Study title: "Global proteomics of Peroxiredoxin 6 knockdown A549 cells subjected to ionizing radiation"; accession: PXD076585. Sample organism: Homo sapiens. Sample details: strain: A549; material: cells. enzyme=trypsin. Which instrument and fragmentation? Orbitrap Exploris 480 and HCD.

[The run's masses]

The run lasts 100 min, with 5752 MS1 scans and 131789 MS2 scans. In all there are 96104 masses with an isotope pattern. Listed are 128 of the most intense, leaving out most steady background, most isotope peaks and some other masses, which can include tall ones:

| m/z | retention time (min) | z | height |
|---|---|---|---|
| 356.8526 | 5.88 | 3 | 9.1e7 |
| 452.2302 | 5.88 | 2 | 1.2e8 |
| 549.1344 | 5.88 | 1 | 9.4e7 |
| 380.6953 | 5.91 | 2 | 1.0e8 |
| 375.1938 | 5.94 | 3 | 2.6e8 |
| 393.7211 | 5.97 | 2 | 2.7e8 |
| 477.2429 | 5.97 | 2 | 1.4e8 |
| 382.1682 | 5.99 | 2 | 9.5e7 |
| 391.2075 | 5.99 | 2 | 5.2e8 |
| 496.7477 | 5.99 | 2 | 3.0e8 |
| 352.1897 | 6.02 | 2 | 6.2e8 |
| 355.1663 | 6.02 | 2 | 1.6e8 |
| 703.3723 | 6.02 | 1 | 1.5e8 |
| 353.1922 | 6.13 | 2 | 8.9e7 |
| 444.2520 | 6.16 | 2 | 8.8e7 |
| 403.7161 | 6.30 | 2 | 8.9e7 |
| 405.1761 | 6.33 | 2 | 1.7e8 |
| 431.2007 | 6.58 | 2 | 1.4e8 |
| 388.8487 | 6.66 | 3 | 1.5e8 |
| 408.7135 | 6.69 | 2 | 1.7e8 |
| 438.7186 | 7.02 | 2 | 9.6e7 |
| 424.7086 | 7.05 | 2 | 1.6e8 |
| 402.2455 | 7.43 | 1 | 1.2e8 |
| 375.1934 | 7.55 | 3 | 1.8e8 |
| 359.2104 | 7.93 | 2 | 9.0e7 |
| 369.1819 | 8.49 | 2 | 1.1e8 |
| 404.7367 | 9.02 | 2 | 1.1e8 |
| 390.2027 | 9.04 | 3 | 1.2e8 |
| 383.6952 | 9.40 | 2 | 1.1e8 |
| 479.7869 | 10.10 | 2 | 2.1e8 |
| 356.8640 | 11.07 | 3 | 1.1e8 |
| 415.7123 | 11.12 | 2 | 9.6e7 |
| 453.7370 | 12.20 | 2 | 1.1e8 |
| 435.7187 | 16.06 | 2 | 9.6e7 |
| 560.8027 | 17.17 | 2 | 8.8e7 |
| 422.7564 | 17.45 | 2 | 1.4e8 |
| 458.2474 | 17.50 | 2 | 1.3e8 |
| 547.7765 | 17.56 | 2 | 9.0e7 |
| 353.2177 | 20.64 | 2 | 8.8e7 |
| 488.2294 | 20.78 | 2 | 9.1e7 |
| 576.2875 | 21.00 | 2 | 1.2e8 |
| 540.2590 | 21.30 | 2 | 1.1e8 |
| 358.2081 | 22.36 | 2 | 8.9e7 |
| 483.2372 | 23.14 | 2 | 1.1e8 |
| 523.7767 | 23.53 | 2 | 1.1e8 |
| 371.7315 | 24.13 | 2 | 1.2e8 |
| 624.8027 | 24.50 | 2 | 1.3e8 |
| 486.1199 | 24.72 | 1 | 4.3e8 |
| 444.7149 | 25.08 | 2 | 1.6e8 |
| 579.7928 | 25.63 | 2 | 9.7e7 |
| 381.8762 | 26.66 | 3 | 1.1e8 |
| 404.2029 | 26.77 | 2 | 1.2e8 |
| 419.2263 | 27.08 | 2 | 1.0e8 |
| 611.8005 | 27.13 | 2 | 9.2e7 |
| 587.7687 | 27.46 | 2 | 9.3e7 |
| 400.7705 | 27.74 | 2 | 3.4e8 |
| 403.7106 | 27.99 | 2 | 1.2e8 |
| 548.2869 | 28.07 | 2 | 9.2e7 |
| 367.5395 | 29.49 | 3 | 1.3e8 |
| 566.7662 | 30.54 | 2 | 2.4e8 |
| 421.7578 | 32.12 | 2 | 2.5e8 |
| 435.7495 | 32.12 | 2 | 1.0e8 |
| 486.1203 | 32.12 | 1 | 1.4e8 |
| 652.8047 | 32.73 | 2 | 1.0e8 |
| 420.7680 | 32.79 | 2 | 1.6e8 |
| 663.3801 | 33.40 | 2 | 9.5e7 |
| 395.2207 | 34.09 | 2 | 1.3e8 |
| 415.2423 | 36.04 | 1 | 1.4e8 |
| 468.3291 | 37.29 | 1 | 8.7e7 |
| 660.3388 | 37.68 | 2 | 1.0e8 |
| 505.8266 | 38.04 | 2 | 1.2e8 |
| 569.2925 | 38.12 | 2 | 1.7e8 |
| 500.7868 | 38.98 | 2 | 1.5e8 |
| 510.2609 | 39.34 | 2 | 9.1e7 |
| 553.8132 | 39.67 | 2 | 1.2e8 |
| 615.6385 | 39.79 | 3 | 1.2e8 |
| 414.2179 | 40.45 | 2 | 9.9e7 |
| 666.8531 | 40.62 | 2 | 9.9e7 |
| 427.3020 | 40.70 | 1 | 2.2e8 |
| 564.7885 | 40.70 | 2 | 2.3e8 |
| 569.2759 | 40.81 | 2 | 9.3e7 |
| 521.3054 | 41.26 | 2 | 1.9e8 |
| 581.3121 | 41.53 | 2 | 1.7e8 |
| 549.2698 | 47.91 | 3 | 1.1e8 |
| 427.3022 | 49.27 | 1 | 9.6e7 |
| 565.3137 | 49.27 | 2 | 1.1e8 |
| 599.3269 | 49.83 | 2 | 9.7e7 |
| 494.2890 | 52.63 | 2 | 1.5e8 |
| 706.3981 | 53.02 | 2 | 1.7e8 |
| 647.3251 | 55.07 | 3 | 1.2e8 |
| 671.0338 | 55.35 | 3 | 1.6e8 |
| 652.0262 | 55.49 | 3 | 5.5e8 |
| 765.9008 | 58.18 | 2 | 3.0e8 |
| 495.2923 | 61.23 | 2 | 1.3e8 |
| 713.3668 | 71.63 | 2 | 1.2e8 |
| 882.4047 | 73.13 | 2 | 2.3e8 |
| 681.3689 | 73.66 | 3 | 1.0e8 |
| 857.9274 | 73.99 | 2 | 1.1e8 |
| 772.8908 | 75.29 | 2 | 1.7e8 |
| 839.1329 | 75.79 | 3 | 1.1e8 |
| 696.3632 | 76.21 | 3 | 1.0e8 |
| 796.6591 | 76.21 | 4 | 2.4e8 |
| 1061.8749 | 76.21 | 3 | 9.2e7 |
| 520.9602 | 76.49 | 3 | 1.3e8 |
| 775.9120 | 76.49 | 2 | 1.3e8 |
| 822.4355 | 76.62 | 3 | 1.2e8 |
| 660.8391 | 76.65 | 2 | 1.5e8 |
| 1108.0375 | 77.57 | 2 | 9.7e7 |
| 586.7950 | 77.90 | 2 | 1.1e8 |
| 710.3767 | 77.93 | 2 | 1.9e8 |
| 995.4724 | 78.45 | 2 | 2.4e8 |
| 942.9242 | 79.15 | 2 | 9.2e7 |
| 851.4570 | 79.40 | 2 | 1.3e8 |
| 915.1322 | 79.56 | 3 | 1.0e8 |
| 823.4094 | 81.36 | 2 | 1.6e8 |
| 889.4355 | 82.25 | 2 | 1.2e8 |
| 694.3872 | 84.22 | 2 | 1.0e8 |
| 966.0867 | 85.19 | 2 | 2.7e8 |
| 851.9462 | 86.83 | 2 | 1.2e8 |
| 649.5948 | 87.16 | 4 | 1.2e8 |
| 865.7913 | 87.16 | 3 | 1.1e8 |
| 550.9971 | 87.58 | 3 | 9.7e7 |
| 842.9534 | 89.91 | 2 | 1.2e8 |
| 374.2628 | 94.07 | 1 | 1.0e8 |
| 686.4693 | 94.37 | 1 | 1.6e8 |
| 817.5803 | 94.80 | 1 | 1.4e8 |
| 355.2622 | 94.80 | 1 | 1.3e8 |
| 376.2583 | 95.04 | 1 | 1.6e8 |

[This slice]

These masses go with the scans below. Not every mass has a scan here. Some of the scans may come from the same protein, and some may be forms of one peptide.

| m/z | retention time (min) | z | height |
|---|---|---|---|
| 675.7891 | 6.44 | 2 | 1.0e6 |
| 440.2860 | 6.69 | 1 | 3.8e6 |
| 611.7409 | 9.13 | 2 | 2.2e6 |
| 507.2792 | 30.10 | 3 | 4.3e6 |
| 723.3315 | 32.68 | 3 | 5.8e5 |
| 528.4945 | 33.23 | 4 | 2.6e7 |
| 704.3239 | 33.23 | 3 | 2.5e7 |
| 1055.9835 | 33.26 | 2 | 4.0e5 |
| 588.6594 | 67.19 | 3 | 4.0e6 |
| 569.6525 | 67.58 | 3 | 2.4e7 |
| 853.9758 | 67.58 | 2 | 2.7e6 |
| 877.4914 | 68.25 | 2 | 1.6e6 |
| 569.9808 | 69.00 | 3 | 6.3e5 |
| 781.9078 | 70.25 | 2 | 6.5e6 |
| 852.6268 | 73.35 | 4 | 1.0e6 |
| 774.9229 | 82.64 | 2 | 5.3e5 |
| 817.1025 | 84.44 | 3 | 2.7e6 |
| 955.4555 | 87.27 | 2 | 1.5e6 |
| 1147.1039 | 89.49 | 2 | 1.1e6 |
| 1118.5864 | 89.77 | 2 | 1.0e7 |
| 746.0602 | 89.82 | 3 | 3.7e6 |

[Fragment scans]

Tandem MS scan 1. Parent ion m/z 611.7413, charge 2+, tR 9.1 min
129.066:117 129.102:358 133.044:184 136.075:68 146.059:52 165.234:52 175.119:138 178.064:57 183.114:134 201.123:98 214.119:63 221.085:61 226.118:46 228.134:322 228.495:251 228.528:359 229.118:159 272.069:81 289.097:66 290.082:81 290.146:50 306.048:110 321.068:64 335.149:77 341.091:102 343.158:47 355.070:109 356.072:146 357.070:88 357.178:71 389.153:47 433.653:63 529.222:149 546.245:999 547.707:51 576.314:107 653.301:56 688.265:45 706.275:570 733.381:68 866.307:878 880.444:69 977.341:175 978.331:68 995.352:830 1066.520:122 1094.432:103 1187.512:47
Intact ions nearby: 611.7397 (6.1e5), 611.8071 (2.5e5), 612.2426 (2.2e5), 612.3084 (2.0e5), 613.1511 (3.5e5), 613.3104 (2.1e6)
Peaks accounted for:
| m/z | ion |
|---|---|
| 175.12 | y1 +R |
| 335.15 | y2 +C(+57.02) |
| 546.25 | y4 +PN |
| 706.28 | y5 +C(+57.02) |
| 866.31 | y6 +C(+57.02) |
| 433.65 | y6(2+) |
| 995.35 | y7 +E |
| 1094.43 | y8 +V |
| 547.71 | y8(2+) |
| 129.07 | b2 +GA |
| 228.13 | b3 +V |
| 357.18 | b4 +E |
| 529.22 | y4-NH3 |
| 977.34 | y7-H2O |
| 978.33 | y7-NH3 |
| 201.12 | int(VE-CO) |
| 229.12 | int(VE) |
| 272.07 | int(EC(+57.02)-H2O) |
| 290.08 | int(EC(+57.02)) |
| 321.07 | int(C(+57.02)C(+57.02)) |
| 133.04 | immonium C(cam) |
Peptide candidates:
1. GAVEC(+57.02)C(+57.02)PNC(+57.02)R - 0.99
From: DnaJ homolog subfamily A member 1 (DNAJA1, P31689)

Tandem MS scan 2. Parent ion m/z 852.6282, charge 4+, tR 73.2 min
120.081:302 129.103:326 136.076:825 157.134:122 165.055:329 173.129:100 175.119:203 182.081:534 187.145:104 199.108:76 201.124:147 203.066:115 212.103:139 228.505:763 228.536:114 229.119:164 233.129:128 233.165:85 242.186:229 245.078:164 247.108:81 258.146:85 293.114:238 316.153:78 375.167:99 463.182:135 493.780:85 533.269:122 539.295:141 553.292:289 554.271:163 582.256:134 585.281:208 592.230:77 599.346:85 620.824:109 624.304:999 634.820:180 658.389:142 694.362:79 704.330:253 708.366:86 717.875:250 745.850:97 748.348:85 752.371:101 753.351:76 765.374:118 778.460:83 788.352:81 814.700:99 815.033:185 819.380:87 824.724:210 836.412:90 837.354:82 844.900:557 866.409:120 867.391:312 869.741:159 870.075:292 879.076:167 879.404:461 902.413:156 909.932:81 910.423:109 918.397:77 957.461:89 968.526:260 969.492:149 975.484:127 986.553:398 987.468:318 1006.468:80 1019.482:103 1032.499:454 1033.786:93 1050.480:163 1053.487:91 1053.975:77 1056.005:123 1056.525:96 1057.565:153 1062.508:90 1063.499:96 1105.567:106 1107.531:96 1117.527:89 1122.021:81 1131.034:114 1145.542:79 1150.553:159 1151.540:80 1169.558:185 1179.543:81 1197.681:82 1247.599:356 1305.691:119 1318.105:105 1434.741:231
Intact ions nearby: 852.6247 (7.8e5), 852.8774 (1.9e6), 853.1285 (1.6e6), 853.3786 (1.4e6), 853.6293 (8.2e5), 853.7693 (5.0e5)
Peaks accounted for:
| m/z | ion |
|---|---|
| 182.08 | y1 +Y |
| 585.28 | b6 |
| 968.53 | b9 +RNL |
| 1105.57 | b10 +H |
| 553.29 | b10(2+) |
| 634.82 | b11(2+) +Y |
| 708.37 | b12(2+) +F |
| 765.37 | b13(2+) +N |
| 866.41 | b15(2+) +SD |
| 909.93 | b16(2+) +S |
| 1062.51 | b19(2+) +FAS |
| 1131.03 | b20(2+) +H |
| 1179.54 | b21(2+) +P |
| 824.72 | b22(3+) +N |
| 1318.11 | b23(2+) +Y |
| 879.08 | b23(3+) |
| 293.11 | y2-H2O |
| 1053.49 | b19-H2O(2+) |
| 1053.98 | b19-NH3(2+) |
| 1122.02 | b20-H2O(2+) |
| 157.13 | a2 |
| 375.17 | int(PNY) |
| 463.18 | int(PYSD) |
| 592.23 | int(PYSDE) |
| 120.08 | immonium F |
| 136.08 | immonium Y |
| 879.40 | b23(3+) 13C |
Peptide candidates:
1. AIDGLDRNLHYFNSDSFASHPNYPYSDEY - 0.99
From: Aldo-keto reductase family 1 member C3 (AKR1C3, P42330)

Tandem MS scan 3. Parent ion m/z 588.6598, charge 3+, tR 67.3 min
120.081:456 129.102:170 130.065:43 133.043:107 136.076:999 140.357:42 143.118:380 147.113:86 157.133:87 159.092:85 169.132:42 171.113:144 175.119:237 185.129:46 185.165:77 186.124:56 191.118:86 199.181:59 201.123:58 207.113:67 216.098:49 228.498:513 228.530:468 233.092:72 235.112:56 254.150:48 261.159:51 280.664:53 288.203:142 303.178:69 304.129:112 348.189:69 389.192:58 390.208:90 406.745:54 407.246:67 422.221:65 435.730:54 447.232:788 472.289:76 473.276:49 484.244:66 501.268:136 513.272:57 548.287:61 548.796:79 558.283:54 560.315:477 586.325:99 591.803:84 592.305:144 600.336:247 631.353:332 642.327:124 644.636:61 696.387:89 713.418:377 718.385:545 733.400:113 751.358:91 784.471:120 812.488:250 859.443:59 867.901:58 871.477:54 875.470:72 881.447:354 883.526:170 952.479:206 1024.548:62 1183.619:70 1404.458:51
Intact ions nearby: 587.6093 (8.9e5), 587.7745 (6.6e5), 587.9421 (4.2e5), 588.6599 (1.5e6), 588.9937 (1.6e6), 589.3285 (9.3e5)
Peaks accounted for:
| m/z | ion |
|---|---|
| 175.12 | y1 +R |
| 303.18 | y2 +Q |
| 390.21 | y3 +S |
| 447.23 | y4 +G |
| 560.32 | y5 +L |
| 280.66 | y5(2+) |
| 631.35 | y6 +A |
| 718.39 | y7 +S |
| 881.45 | y8 +Y |
| 952.48 | y9 +A |
| 501.27 | b4 |
| 600.34 | b5 +V |
| 713.42 | b6 +L |
| 812.49 | b7 +V |
| 406.75 | b7(2+) |
| 883.53 | b8 +A |
| 484.24 | b4-NH3 |
| 696.39 | b6-NH3 |
| 473.28 | a4 |
| 143.12 | int(VA-CO) |
| 157.13 | int(AL-CO) |
| 171.11 | int(VA) |
| 185.13 | int(AL) |
| 216.10 | int(SQ) |
| 136.08 | immonium Y |
Peptide candidates:
1. SK(+57.02)DIVLVAYSALGSQR - 0.40
2. SKD(+57.02)IVLVAYSALGSQR - 0.20
3. (+57.02)-SKDIVLVAYSALGSQR - 0.15
Same sequence; the site is what is uncertain.
From: Aldo-keto reductase family 1 member C3 (AKR1C3, P42330) (or a close relative), if the peptide is right

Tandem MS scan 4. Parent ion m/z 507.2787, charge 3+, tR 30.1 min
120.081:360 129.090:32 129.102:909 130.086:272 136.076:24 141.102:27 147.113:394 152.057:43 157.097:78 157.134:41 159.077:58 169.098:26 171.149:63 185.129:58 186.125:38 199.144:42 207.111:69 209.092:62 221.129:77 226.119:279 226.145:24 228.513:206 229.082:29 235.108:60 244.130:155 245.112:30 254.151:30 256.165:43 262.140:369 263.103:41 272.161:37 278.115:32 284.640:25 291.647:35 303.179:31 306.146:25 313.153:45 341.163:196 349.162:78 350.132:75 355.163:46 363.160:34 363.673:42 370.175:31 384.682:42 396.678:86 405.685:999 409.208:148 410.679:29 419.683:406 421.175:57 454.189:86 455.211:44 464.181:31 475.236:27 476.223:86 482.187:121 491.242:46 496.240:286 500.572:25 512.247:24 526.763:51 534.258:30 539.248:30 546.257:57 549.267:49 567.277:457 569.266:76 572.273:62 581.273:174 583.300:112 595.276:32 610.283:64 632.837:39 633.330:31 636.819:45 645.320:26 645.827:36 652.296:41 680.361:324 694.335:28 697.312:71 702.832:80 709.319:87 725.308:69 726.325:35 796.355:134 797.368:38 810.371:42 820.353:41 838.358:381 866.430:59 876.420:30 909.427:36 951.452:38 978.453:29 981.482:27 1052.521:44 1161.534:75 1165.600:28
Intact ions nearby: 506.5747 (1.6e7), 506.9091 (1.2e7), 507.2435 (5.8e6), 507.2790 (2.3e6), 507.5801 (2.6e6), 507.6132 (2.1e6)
Peaks accounted for:
| m/z | ion |
|---|---|
| 303.18 | y2 +QR |
| 546.26 | y4 +NE |
| 709.32 | y5 +Y |
| 355.16 | y5(2+) |
| 796.36 | y6 +S |
| 981.48 | y7 +K(+57.02) |
| 491.24 | y7(2+) |
| 1052.52 | y8 +A |
| 526.76 | y8(2+) |
| 1165.60 | y9 +L |
| 583.30 | y9(2+) |
| 632.84 | y10(2+) +V |
| 157.10 | b2 +GV |
| 256.17 | b3 +V |
| 129.10 | a2 |
| 136.08 | immonium Y |
Peptide candidates:
1. GVVVLAK(+57.02)SYNEQR - 0.75
From: Aldo-keto reductase family 1 member C3 (AKR1C3, P42330) (or a close relative), if the peptide is right

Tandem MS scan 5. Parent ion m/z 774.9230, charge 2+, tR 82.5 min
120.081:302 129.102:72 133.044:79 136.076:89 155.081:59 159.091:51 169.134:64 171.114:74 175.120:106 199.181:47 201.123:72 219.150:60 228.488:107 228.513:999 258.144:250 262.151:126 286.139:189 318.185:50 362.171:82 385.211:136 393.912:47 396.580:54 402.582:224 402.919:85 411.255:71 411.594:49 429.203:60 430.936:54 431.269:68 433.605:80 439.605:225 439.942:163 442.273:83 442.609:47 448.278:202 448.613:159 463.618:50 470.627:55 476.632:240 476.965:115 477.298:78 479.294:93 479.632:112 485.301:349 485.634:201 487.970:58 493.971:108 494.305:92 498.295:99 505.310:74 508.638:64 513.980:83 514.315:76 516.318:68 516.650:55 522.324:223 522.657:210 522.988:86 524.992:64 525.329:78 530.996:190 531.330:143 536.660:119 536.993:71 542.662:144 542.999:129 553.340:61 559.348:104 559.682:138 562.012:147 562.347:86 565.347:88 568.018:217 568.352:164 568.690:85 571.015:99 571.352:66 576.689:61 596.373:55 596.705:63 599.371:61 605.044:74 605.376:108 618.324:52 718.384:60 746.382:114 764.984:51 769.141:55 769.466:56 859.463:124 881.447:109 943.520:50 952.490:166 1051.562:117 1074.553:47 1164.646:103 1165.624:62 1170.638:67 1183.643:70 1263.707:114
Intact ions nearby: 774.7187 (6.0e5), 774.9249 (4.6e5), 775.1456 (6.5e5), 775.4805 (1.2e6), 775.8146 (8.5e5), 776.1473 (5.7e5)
Peaks accounted for:
| m/z | ion |
|---|---|
| 175.12 | y1 +R |
| 718.38 | y7 |
| 881.45 | y8 +Y |
| 952.49 | y9 +A |
| 1051.56 | y10 +V |
| 1164.65 | y11 +L |
| 1263.71 | y12 +V |
| 286.14 | b2 +(+57.02)-DI |
| 385.21 | b3 +V |
| 498.30 | b4 +L |
| 258.14 | a2 |
| 136.08 | immonium Y |
Peptide candidates:
1. (+57.02)-DIVLVAYSALGSQR - 0.25
2. D(+57.02)IVLVAYSALGSQR - 0.10
Same sequence; the site is what is uncertain.
From: Aldo-keto reductase family 1 member C3 (AKR1C3, P42330) (or a close relative), if the peptide is right

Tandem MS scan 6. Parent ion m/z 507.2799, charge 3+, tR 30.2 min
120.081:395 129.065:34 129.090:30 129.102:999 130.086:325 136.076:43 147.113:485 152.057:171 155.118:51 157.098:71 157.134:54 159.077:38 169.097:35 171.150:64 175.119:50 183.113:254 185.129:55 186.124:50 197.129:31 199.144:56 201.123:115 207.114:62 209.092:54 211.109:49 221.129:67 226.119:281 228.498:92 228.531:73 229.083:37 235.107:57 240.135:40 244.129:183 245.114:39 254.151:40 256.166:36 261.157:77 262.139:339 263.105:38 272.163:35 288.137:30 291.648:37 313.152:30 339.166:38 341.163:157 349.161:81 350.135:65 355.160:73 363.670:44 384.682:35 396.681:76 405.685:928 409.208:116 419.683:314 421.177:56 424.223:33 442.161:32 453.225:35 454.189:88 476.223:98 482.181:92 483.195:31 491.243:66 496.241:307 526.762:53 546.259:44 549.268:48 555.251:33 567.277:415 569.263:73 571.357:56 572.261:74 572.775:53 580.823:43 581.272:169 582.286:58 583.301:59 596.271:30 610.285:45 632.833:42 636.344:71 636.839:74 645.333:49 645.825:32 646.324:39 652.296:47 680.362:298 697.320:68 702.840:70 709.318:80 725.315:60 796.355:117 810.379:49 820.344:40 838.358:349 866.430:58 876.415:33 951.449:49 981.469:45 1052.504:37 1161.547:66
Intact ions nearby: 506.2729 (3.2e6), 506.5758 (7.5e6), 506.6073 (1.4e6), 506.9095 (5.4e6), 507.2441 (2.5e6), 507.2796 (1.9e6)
Peaks accounted for:
| m/z | ion |
|---|---|
| 175.12 | y1 +R |
| 546.26 | y4 +NEQ |
| 709.32 | y5 +Y |
| 355.16 | y5(2+) |
| 796.36 | y6 +S |
| 981.47 | y7 +K(+57.02) |
| 491.24 | y7(2+) |
| 1052.50 | y8 +A |
| 526.76 | y8(2+) |
| 583.30 | y9(2+) +L |
| 632.83 | y10(2+) +V |
| 157.10 | b2 +GV |
| 256.17 | b3 +V |
| 129.10 | a2 |
| 136.08 | immonium Y |
Peptide candidates:
1. GVVVLAK(+57.02)SYNEQR - 0.75
From: Aldo-keto reductase family 1 member C3 (AKR1C3, P42330) (or a close relative), if the peptide is right

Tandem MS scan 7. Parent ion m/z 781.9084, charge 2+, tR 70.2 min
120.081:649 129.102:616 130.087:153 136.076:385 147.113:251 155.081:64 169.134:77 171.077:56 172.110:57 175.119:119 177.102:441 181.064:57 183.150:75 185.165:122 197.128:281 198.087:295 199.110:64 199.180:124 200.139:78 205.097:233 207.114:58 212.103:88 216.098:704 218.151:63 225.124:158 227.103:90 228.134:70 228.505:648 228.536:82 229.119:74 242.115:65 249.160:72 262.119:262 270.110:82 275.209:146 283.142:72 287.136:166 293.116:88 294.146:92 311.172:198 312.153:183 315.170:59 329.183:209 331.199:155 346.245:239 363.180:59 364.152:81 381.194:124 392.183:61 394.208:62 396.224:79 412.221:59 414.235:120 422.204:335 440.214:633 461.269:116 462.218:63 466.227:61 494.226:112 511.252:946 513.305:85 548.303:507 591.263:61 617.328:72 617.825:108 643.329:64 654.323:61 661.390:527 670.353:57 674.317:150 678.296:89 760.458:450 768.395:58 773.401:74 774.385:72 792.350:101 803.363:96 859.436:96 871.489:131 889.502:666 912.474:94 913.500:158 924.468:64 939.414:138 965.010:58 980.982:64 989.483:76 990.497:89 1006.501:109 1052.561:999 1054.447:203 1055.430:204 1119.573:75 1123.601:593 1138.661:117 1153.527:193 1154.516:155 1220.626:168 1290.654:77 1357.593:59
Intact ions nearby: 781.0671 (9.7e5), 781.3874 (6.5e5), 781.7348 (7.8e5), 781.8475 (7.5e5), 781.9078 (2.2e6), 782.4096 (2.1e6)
Peaks accounted for:
| m/z | ion |
|---|---|
| 147.11 | y1 +K |
| 275.21 | y2 +K |
| 346.25 | y3 +A |
| 461.27 | y4 +D |
| 548.30 | y5 +S |
| 661.39 | y6 +L |
| 760.46 | y7 +V |
| 889.50 | y8 +E |
| 1052.56 | y9 +Y |
| 1123.60 | y10 +A |
| 225.12 | b2 +(-17.03)-QI |
| 312.15 | b3 +S |
| 440.21 | b4 +Q |
| 511.25 | b5 +A |
| 674.32 | b6 +Y |
| 803.36 | b7 +E |
| 129.10 | y1-H2O |
| 130.09 | y1-NH3 |
| 871.49 | y8-H2O |
| 617.33 | y11-H2O(2+) |
| 617.83 | y11-NH3(2+) |
| 207.11 | b2-H2O |
| 294.15 | b3-H2O |
| 422.20 | b4-H2O |
| 494.23 | b5-NH3 |
| 197.13 | a2 |
| 412.22 | a4 |
| 773.40 | p-NH3(2+) |
| 198.09 | int(SQ-H2O) |
| 200.14 | int(AK) |
| 216.10 | int(SQ) |
| 229.12 | int(EV) |
| 287.14 | int(SQA) |
| 293.12 | int(YE) |
| 311.17 | int(ISQ-H2O) |
| 329.18 | int(ISQ) |
| 364.15 | int(AYE) |
| 392.18 | int(YEV) |
| 136.08 | immonium Y |
Peptide candidates:
1. (-17.03)-QISQAYEVLSDAKK - 0.99
From: DnaJ homolog subfamily A member 1 (DNAJA1, P31689)
Likely also present: GFGFVDFNSEEDAK, charge 2, m/z 781.34; its peaks: b2 205.10, y2 218.15, b3 262.12, y4 462.22, y5 591.26, y6 678.30, y8 939.41, y12 1357.59

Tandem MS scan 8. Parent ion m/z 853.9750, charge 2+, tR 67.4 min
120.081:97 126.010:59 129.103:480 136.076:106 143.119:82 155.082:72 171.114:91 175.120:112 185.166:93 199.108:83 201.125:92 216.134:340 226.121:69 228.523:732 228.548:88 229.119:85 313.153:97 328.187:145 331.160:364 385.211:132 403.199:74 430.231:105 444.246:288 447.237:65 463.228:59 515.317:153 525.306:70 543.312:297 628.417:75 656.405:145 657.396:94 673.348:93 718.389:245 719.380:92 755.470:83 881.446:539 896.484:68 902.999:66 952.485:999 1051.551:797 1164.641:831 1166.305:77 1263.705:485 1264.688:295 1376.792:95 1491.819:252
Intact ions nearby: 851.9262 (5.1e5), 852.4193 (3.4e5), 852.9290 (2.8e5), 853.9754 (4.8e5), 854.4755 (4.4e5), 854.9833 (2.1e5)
Peaks accounted for:
| m/z | ion |
|---|---|
| 175.12 | y1 +R |
| 447.24 | y4 +GSQ |
| 718.39 | y7 +SAL |
| 881.45 | y8 +Y |
| 952.49 | y9 +A |
| 1051.55 | y10 +V |
| 1164.64 | y11 +L |
| 1263.71 | y12 +V |
| 1376.79 | y13 +I |
| 1491.82 | y14 +D |
| 216.13 | b2 +SK |
| 331.16 | b3 +D |
| 444.25 | b4 +I |
| 543.31 | b5 +V |
| 656.41 | b6 +L |
| 755.47 | b7 +V |
| 199.11 | b2-NH3 |
| 313.15 | b3-H2O |
| 525.31 | b5-H2O |
| 515.32 | a5 |
| 143.12 | int(VA-CO) |
| 171.11 | int(VA) |
| 201.13 | int(DI-CO) |
| 229.12 | int(DI) |
| 328.19 | int(DIV) |
| 136.08 | immonium Y |
Peptide candidates:
1. SKDIVLVAYSALGSQR - 0.99
From: Aldo-keto reductase family 1 member C3 (AKR1C3, P42330) (or a close relative)

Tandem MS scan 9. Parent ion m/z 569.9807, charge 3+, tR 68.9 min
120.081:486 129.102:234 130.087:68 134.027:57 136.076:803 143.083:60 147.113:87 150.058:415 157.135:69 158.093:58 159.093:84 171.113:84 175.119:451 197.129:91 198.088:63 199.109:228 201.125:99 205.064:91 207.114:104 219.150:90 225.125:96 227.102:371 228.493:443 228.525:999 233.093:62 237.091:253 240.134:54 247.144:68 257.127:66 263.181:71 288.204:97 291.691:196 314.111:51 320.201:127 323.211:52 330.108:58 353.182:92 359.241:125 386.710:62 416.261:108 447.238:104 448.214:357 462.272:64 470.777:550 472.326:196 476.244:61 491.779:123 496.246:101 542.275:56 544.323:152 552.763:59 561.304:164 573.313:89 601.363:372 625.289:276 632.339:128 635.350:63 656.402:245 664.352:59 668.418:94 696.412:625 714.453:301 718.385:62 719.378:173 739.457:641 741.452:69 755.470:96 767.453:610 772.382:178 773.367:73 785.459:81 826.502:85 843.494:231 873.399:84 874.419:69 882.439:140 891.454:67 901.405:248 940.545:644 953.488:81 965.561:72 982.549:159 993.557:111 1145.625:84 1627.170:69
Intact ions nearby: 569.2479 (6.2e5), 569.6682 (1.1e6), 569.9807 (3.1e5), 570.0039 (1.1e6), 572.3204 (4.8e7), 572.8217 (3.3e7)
Against scan 8, the neutral mass is about 0.98 Da heavier. Recurring here: scan 8's b6, b7 and y1. Moved by the same mass: scan 8's y4 to 448.21, y7 to 719.38, y8 to 882.44, y9 to 953.49.
Peaks accounted for:
| m/z | ion |
|---|---|
| 175.12 | y1 +R |
| 448.21 | y4 +GSQ(+0.98) |
| 561.30 | y5 +L |
| 632.34 | y6 +A |
| 719.38 | y7 +S |
| 882.44 | y8 +Y |
| 953.49 | y9 +A |
| 656.40 | b6 |
| 755.47 | b7 +V |
| 826.50 | b8 +A |
| 158.09 | y1-NH3 |
| 199.11 | b2-NH3 |
| 136.08 | immonium Y |
Peptide candidates:
1. SKDIVLVAYSALGSQ(+0.98)R - 0.95
From: Aldo-keto reductase family 1 member C3 (AKR1C3, P42330) (or a close relative)

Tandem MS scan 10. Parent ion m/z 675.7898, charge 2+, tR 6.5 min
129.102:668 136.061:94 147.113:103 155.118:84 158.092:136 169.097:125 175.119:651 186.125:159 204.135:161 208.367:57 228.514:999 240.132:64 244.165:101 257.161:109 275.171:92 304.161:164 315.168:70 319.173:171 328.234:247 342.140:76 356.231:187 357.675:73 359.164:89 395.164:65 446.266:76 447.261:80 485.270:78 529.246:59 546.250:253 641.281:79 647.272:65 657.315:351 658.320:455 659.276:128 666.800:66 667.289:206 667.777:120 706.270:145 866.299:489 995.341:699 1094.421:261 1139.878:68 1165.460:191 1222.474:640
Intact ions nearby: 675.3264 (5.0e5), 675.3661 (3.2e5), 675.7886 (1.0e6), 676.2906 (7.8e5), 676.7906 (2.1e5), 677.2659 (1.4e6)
Compared with scan 1, the neutral mass is about 128.10 Da heavier. The peaks in common include that scan's y1, y4, y5, y6, y7 and y8. Shifted by that mass: scan 1's b2 to 257.16 (b3 here), b3 to 356.23 (b4 here), b4 to 485.27 (b5 here).
Peaks accounted for:
| m/z | ion |
|---|---|
| 175.12 | y1 +R |
| 546.25 | y4 +PNC(+57.02) |
| 706.27 | y5 +C(+57.02) |
| 866.30 | y6 +C(+57.02) |
| 995.34 | y7 +E |
| 1094.42 | y8 +V |
| 1165.46 | y9 +A |
| 1222.47 | y10 +G |
| 186.13 | b2 +KG |
| 257.16 | b3 +A |
| 356.23 | b4 +V |
| 485.27 | b5 +E |
| 158.09 | y1-NH3 |
| 169.10 | b2-NH3 |
| 240.13 | b3-NH3 |
| 328.23 | a4 |
Peptide candidates:
1. KGAVEC(+57.02)C(+57.02)PNC(+57.02)R - 0.99
From: DnaJ homolog subfamily A member 1 (DNAJA1, P31689)

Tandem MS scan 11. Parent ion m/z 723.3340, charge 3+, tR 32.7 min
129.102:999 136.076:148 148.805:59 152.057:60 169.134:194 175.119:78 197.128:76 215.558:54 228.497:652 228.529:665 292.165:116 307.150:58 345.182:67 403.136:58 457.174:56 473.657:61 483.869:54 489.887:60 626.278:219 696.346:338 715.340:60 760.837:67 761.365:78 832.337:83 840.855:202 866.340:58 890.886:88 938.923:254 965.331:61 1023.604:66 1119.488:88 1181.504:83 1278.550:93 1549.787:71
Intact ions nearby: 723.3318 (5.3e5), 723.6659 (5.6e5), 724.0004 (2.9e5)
Peaks accounted for:
| m/z | ion |
|---|---|
| 175.12 | y1 +R |
| 696.35 | y5 |
| 760.84 | y11(2+) |
| 840.86 | y12(2+) +C(+57.02) |
| 938.92 | y14(2+) +PV |
| 626.28 | y14(3+) |
| 292.17 | b2 +YK |
| 1278.55 | b10 |
| 832.34 | y12-NH3(2+) |
| 403.14 | int(C(+57.02)NQ) |
| 136.08 | immonium Y |
Peptide candidates:
1. YKPVC(+57.02)NQVEC(+57.02)H(+57.02)PYFNR - 0.25
2. YKPVC(+57.02)NQVE(+57.02)C(+57.02)HPYFNR - 0.15
Same sequence; the site is what is uncertain.
From: Aldo-keto reductase family 1 member C3 (AKR1C3, P42330), if the peptide is right

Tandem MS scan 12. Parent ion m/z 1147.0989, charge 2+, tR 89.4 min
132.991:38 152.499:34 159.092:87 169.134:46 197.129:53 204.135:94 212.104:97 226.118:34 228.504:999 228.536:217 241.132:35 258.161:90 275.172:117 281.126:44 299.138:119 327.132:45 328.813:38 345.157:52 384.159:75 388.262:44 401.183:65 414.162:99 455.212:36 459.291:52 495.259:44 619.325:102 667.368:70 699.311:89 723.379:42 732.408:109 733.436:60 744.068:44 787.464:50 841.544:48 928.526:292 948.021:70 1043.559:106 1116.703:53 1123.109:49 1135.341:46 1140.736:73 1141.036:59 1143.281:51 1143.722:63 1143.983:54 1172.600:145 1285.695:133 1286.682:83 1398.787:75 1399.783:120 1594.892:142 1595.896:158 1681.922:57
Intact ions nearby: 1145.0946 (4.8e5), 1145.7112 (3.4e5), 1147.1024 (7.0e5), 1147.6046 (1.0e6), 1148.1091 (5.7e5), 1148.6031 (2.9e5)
Peaks accounted for: no ion series assigned
Peptide candidates: unassigned

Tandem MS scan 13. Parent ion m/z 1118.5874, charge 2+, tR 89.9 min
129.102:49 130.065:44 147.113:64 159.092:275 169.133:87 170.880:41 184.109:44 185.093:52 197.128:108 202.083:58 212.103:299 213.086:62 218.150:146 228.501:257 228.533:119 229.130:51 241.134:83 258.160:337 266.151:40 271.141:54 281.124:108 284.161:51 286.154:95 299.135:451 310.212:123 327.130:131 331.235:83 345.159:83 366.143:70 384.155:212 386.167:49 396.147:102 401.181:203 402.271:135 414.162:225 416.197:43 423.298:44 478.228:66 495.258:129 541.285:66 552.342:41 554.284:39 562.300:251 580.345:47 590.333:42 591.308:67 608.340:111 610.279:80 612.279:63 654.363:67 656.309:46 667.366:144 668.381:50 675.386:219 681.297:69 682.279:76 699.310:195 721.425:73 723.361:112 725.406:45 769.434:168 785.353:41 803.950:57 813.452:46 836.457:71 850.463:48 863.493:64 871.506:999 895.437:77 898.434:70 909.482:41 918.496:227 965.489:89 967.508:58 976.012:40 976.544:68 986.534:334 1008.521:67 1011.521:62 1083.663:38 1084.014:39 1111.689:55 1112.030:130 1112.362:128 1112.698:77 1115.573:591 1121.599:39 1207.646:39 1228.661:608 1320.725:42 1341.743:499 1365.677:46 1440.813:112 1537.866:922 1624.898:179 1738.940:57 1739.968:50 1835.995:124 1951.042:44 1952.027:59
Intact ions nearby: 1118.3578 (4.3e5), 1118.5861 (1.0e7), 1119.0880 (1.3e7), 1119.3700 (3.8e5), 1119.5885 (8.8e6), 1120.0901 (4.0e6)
Peaks accounted for:
| m/z | ion |
|---|---|
| 147.11 | y1 +K |
| 218.15 | y2 +A |
| 331.24 | y3 +L |
| 402.27 | y4 +A |
| 562.30 | y5 +C(+57.02) |
| 675.39 | y6 +L |
| 871.51 | y8 +PV |
| 986.53 | y9 +D |
| 1115.57 | y10 +E |
| 1228.66 | y11 +L |
| 1341.74 | y12 +L |
| 1440.81 | y13 +V |
| 1537.87 | y14 +P |
| 769.43 | y14(2+) |
| 1624.90 | y15 +S |
| 1738.94 | y16 +N |
| 1836.00 | y17 +P |
| 918.50 | y17(2+) |
| 976.01 | y18(2+) +D |
| 286.15 | b2 +WV |
| 401.18 | b3 +D |
| 612.28 | b5 +PN |
| 699.31 | b6 +S |
| 895.44 | b8 +PV |
| 1008.52 | b9 +L |
| 1121.60 | b10 +L |
| 1365.68 | b12 +ED |
| 129.10 | y1-H2O |
| 803.95 | y15-H2O(2+) |
| 967.51 | y18-NH3(2+) |
| 681.30 | b6-H2O |
| 682.28 | b6-NH3 |
| 258.16 | a2 |
| 169.13 | int(PV-CO) |
| 184.11 | int(PN-CO) |
| 185.09 | int(SP) |
| 197.13 | int(PV) |
| 202.08 | int(NS) |
| 212.10 | int(PN) |
| 213.09 | int(DP) |
| 266.15 | int(SPV-H2O) |
| 281.12 | int(PNS-H2O) |
| 284.16 | int(SPV) |
| 299.14 | int(PNS) |
| 310.21 | int(PVL) |
| 327.13 | int(DPN) |
| 345.16 | int(LC(+57.02)A) |
| 414.16 | int(DPNS) |
| 416.20 | int(C(+57.02)ALA) |
| 423.30 | int(PVLL) |
| 495.26 | int(PNSPV) |
| 541.29 | int(PVLC(+57.02)A) |
| 552.34 | int(PVLLE) |
| 608.34 | int(PNSPVL) |
| 654.36 | int(PVLC(+57.02)AL) |
| 667.37 | int(PVLLED) |
| 159.09 | immonium W |
Peptide candidates:
1. WVDPNSPVLLEDPVLC(+57.02)ALAK - 0.99
From: Aldo-keto reductase family 1 member C3 (AKR1C3, P42330) (or a close relative)

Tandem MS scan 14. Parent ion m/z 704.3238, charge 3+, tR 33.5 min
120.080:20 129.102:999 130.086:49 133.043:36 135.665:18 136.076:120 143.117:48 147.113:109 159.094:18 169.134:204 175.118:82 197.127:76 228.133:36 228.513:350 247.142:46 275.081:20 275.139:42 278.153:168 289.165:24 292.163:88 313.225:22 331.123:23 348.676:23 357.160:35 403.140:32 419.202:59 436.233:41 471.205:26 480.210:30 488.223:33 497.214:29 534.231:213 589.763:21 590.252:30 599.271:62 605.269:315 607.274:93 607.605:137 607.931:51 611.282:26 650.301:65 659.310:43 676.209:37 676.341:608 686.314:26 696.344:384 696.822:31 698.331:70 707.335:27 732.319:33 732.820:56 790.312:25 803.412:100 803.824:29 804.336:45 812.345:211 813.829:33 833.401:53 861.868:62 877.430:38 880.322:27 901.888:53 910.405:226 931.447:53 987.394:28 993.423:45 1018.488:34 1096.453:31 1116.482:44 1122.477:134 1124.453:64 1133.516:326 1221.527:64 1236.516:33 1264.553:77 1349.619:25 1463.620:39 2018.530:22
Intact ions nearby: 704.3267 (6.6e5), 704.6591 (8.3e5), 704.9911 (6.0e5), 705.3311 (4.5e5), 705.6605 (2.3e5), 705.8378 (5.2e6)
Peaks accounted for:
| m/z | ion |
|---|---|
| 175.12 | y1 +R |
| 289.17 | y2 +N |
| 436.23 | y3 +F |
| 696.34 | y5 +PY |
| 348.68 | y5(2+) |
| 833.40 | y6 +H |
| 993.42 | y7 +C(+57.02) |
| 497.21 | y7(2+) |
| 1122.48 | y8 +E |
| 1221.53 | y9 +V |
| 611.28 | y9(2+) |
| 1349.62 | y10 +Q |
| 1463.62 | y11 +N |
| 732.32 | y11(2+) |
| 812.35 | y12(2+) +C(+57.02) |
| 861.87 | y13(2+) +V |
| 910.41 | y14(2+) +P |
| 607.27 | y14(3+) |
| 292.16 | b2 +YK |
| 419.20 | y3-NH3 |
| 803.82 | y12-NH3(2+) |
| 901.89 | y14-NH3(2+) |
| 275.14 | b2-NH3 |
| 698.33 | p-H2O(3+) |
| 357.16 | int(PVC(+57.02)) |
| 403.14 | int(C(+57.02)NQ) |
| 120.08 | immonium F |
| 133.04 | immonium C(cam) |
| 136.08 | immonium Y |
| 607.61 | y14(3+) 13C |
| 732.82 | y11(2+) 13C |
Peptide candidates:
1. YKPVC(+57.02)NQVEC(+57.02)HPYFNR - 0.99
From: Aldo-keto reductase family 1 member C3 (AKR1C3, P42330)

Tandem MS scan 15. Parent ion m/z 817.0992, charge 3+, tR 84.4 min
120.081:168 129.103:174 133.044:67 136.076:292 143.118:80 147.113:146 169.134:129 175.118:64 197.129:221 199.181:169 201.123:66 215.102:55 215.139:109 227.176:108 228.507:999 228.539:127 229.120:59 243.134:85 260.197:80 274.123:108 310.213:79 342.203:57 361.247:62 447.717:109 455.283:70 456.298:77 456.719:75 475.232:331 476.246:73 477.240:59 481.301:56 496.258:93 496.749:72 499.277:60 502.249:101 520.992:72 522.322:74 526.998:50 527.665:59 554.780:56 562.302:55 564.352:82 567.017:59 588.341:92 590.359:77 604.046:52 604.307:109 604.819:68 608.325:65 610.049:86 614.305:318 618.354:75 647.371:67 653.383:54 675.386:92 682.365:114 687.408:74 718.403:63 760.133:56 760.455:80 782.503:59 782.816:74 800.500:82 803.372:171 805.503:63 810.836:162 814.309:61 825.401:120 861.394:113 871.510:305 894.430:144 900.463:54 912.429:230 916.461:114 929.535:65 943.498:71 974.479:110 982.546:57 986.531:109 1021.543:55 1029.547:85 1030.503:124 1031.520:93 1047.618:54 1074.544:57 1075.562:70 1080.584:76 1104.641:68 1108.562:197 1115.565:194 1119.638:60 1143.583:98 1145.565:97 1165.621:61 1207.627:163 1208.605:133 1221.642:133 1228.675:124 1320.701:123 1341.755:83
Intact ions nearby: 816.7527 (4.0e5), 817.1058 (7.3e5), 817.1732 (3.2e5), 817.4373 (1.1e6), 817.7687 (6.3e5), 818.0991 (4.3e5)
Compared with scan 13, this peptide measures about 213.12 Da heavier. Recurring here: that scan's y1, y5, y6, y8, y9, y10, y11 and y12. Shifted by that mass: scan 13's b2 to 499.28 (b3 here), b3 to 614.31 (b4 here), b5 to 825.40 (b6 here), b6 to 912.43 (b7 here), b8 to 1108.56 (b9 here).
Peaks accounted for:
| m/z | ion |
|---|---|
| 147.11 | y1 +K |
| 562.30 | y5 |
| 675.39 | y6 +L |
| 871.51 | y8 +PV |
| 986.53 | y9 +D |
| 1115.57 | y10 +E |
| 1228.68 | y11 +L |
| 1341.76 | y12 +L |
| 499.28 | b3 +(+57.02)-RWV |
| 614.31 | b4 +D |
| 825.40 | b6 +PN |
| 912.43 | b7 +S |
| 456.72 | b7(2+) |
| 1108.56 | b9 +PV |
| 554.78 | b9(2+) |
| 1221.64 | b10 +L |
| 129.10 | y1-H2O |
| 201.12 | y2-NH3 |
| 894.43 | b7-H2O |
| 447.72 | b7-H2O(2+) |
| 1143.58 | b20-NH3(2+) |
| 310.21 | int(PVL) |
| 133.04 | immonium C(cam) |
Peptide candidates:
1. (+57.02)-RWVDPNSPVLLEDPVLC(+57.02)ALAK - 0.60
2. RWVD(+57.02)PNSPVLLEDPVLC(+57.02)ALAK - 0.05
Same sequence; the site is what is uncertain.
From: Aldo-keto reductase family 1 member C3 (AKR1C3, P42330), if the peptide is right

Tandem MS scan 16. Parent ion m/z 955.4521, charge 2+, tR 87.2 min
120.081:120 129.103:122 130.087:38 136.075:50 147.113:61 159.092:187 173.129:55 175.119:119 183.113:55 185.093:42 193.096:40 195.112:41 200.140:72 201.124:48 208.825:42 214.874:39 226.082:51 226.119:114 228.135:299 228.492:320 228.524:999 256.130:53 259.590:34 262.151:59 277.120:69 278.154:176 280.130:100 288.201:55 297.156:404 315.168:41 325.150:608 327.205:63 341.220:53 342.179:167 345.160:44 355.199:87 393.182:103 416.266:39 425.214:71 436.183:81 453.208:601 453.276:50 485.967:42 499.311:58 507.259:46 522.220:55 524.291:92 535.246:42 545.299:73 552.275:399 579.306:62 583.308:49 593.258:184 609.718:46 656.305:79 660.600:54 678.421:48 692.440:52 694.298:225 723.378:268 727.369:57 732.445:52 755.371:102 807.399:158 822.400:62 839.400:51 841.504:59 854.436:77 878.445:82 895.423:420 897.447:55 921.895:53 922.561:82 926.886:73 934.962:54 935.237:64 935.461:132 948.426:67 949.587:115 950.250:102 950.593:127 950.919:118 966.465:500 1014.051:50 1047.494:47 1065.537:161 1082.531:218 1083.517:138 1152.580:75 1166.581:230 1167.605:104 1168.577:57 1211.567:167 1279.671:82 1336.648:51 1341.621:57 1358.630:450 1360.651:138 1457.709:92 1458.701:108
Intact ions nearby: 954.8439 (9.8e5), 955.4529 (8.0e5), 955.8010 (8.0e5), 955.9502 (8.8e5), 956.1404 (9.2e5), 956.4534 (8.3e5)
Peaks accounted for:
| m/z | ion |
|---|---|
| 147.11 | y1 +K |
| 278.15 | y2 +M |
| 393.18 | y3 +D |
| 522.22 | y4 +E |
| 593.26 | y5 +A |
| 694.30 | y6 +T |
| 807.40 | y7 +L |
| 935.46 | y8 +Q |
| 1082.53 | y9 +F |
| 1211.57 | y10 +E |
| 1358.63 | y11 +F |
| 1457.71 | y12 +V |
| 226.08 | b2 +(-17.03)-QN |
| 325.15 | b3 +V |
| 453.21 | b4 +Q |
| 552.28 | b5 +V |
| 129.10 | y1-H2O |
| 130.09 | y1-NH3 |
| 1341.62 | y11-NH3 |
| 436.18 | b4-NH3 |
| 535.25 | b5-NH3 |
| 297.16 | a3 |
| 425.21 | a4 |
| 327.21 | int(VQV) |
| 342.18 | int(NVQ) |
| 120.08 | immonium F |
| 1458.70 | y12 13C |
Peptide candidates:
1. (-17.03)-QNVQVFEFQLTAEDMK - 0.99
From: Aldo-keto reductase family 1 member C3 (AKR1C3, P42330)

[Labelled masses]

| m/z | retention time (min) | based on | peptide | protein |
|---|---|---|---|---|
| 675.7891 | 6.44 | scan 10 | KGAVEC(+57.02)C(+57.02)PNC(+57.02)R | DNAJA1 |
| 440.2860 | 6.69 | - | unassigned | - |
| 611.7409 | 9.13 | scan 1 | GAVEC(+57.02)C(+57.02)PNC(+57.02)R | DNAJA1 |
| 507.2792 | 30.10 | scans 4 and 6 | GVVVLAK(+57.02)SYNEQR (uncertain) | AKR1C3 (or a close relative), if the peptide is right |
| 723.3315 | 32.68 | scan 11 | YKPVC(+57.02)NQVEC(+57.02)H(+57.02)PYFNR (only a guess) | AKR1C3, if the peptide is right |
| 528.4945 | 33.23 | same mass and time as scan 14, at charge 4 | YKPVC(+57.02)NQVEC(+57.02)HPYFNR | AKR1C3 |
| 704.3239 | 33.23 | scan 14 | YKPVC(+57.02)NQVEC(+57.02)HPYFNR | AKR1C3 |
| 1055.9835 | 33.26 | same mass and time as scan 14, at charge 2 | YKPVC(+57.02)NQVEC(+57.02)HPYFNR | AKR1C3 |
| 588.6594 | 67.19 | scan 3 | SK(+57.02)DIVLVAYSALGSQR (only a guess) | AKR1C3 (or a close relative), if the peptide is right |
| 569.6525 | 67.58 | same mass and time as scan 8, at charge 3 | SKDIVLVAYSALGSQR | AKR1C3 (or a close relative) |
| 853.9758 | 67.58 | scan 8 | SKDIVLVAYSALGSQR | AKR1C3 (or a close relative) |
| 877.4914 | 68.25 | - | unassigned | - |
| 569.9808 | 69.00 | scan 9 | SKDIVLVAYSALGSQ(+0.98)R | AKR1C3 (or a close relative) |
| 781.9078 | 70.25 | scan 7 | (-17.03)-QISQAYEVLSDAKK | DNAJA1 |
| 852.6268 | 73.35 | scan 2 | AIDGLDRNLHYFNSDSFASHPNYPYSDEY | AKR1C3 |
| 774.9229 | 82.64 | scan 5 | (+57.02)-DIVLVAYSALGSQR (only a guess) | AKR1C3 (or a close relative), if the peptide is right |
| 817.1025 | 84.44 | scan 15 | (+57.02)-RWVDPNSPVLLEDPVLC(+57.02)ALAK (uncertain) | AKR1C3, if the peptide is right |
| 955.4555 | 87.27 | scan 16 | (-17.03)-QNVQVFEFQLTAEDMK | AKR1C3 |
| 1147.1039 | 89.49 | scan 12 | unassigned | - |
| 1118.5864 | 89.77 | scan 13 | WVDPNSPVLLEDPVLC(+57.02)ALAK | AKR1C3 (or a close relative) |
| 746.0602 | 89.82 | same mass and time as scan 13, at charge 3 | WVDPNSPVLLEDPVLC(+57.02)ALAK | AKR1C3 (or a close relative) |

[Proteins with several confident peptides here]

- Scans 1, 7 and 10: 3 peptides of DnaJ homolog subfamily A member 1 (DNAJA1, P31689). These scans cover residues 47-60 and 144-154 of its 397 residues.
- Scans 2, 8, 9, 13, 14 and 16: 5 peptides of Aldo-keto reductase family 1 member C3 (AKR1C3, P42330). These scans cover residues 184-199, 208-223, 227-246 and 279-323 of its 323 residues. 2 of the peptides could also come from a close relative. Scans 3, 4, 5, 6, 11 and 15 may belong here too.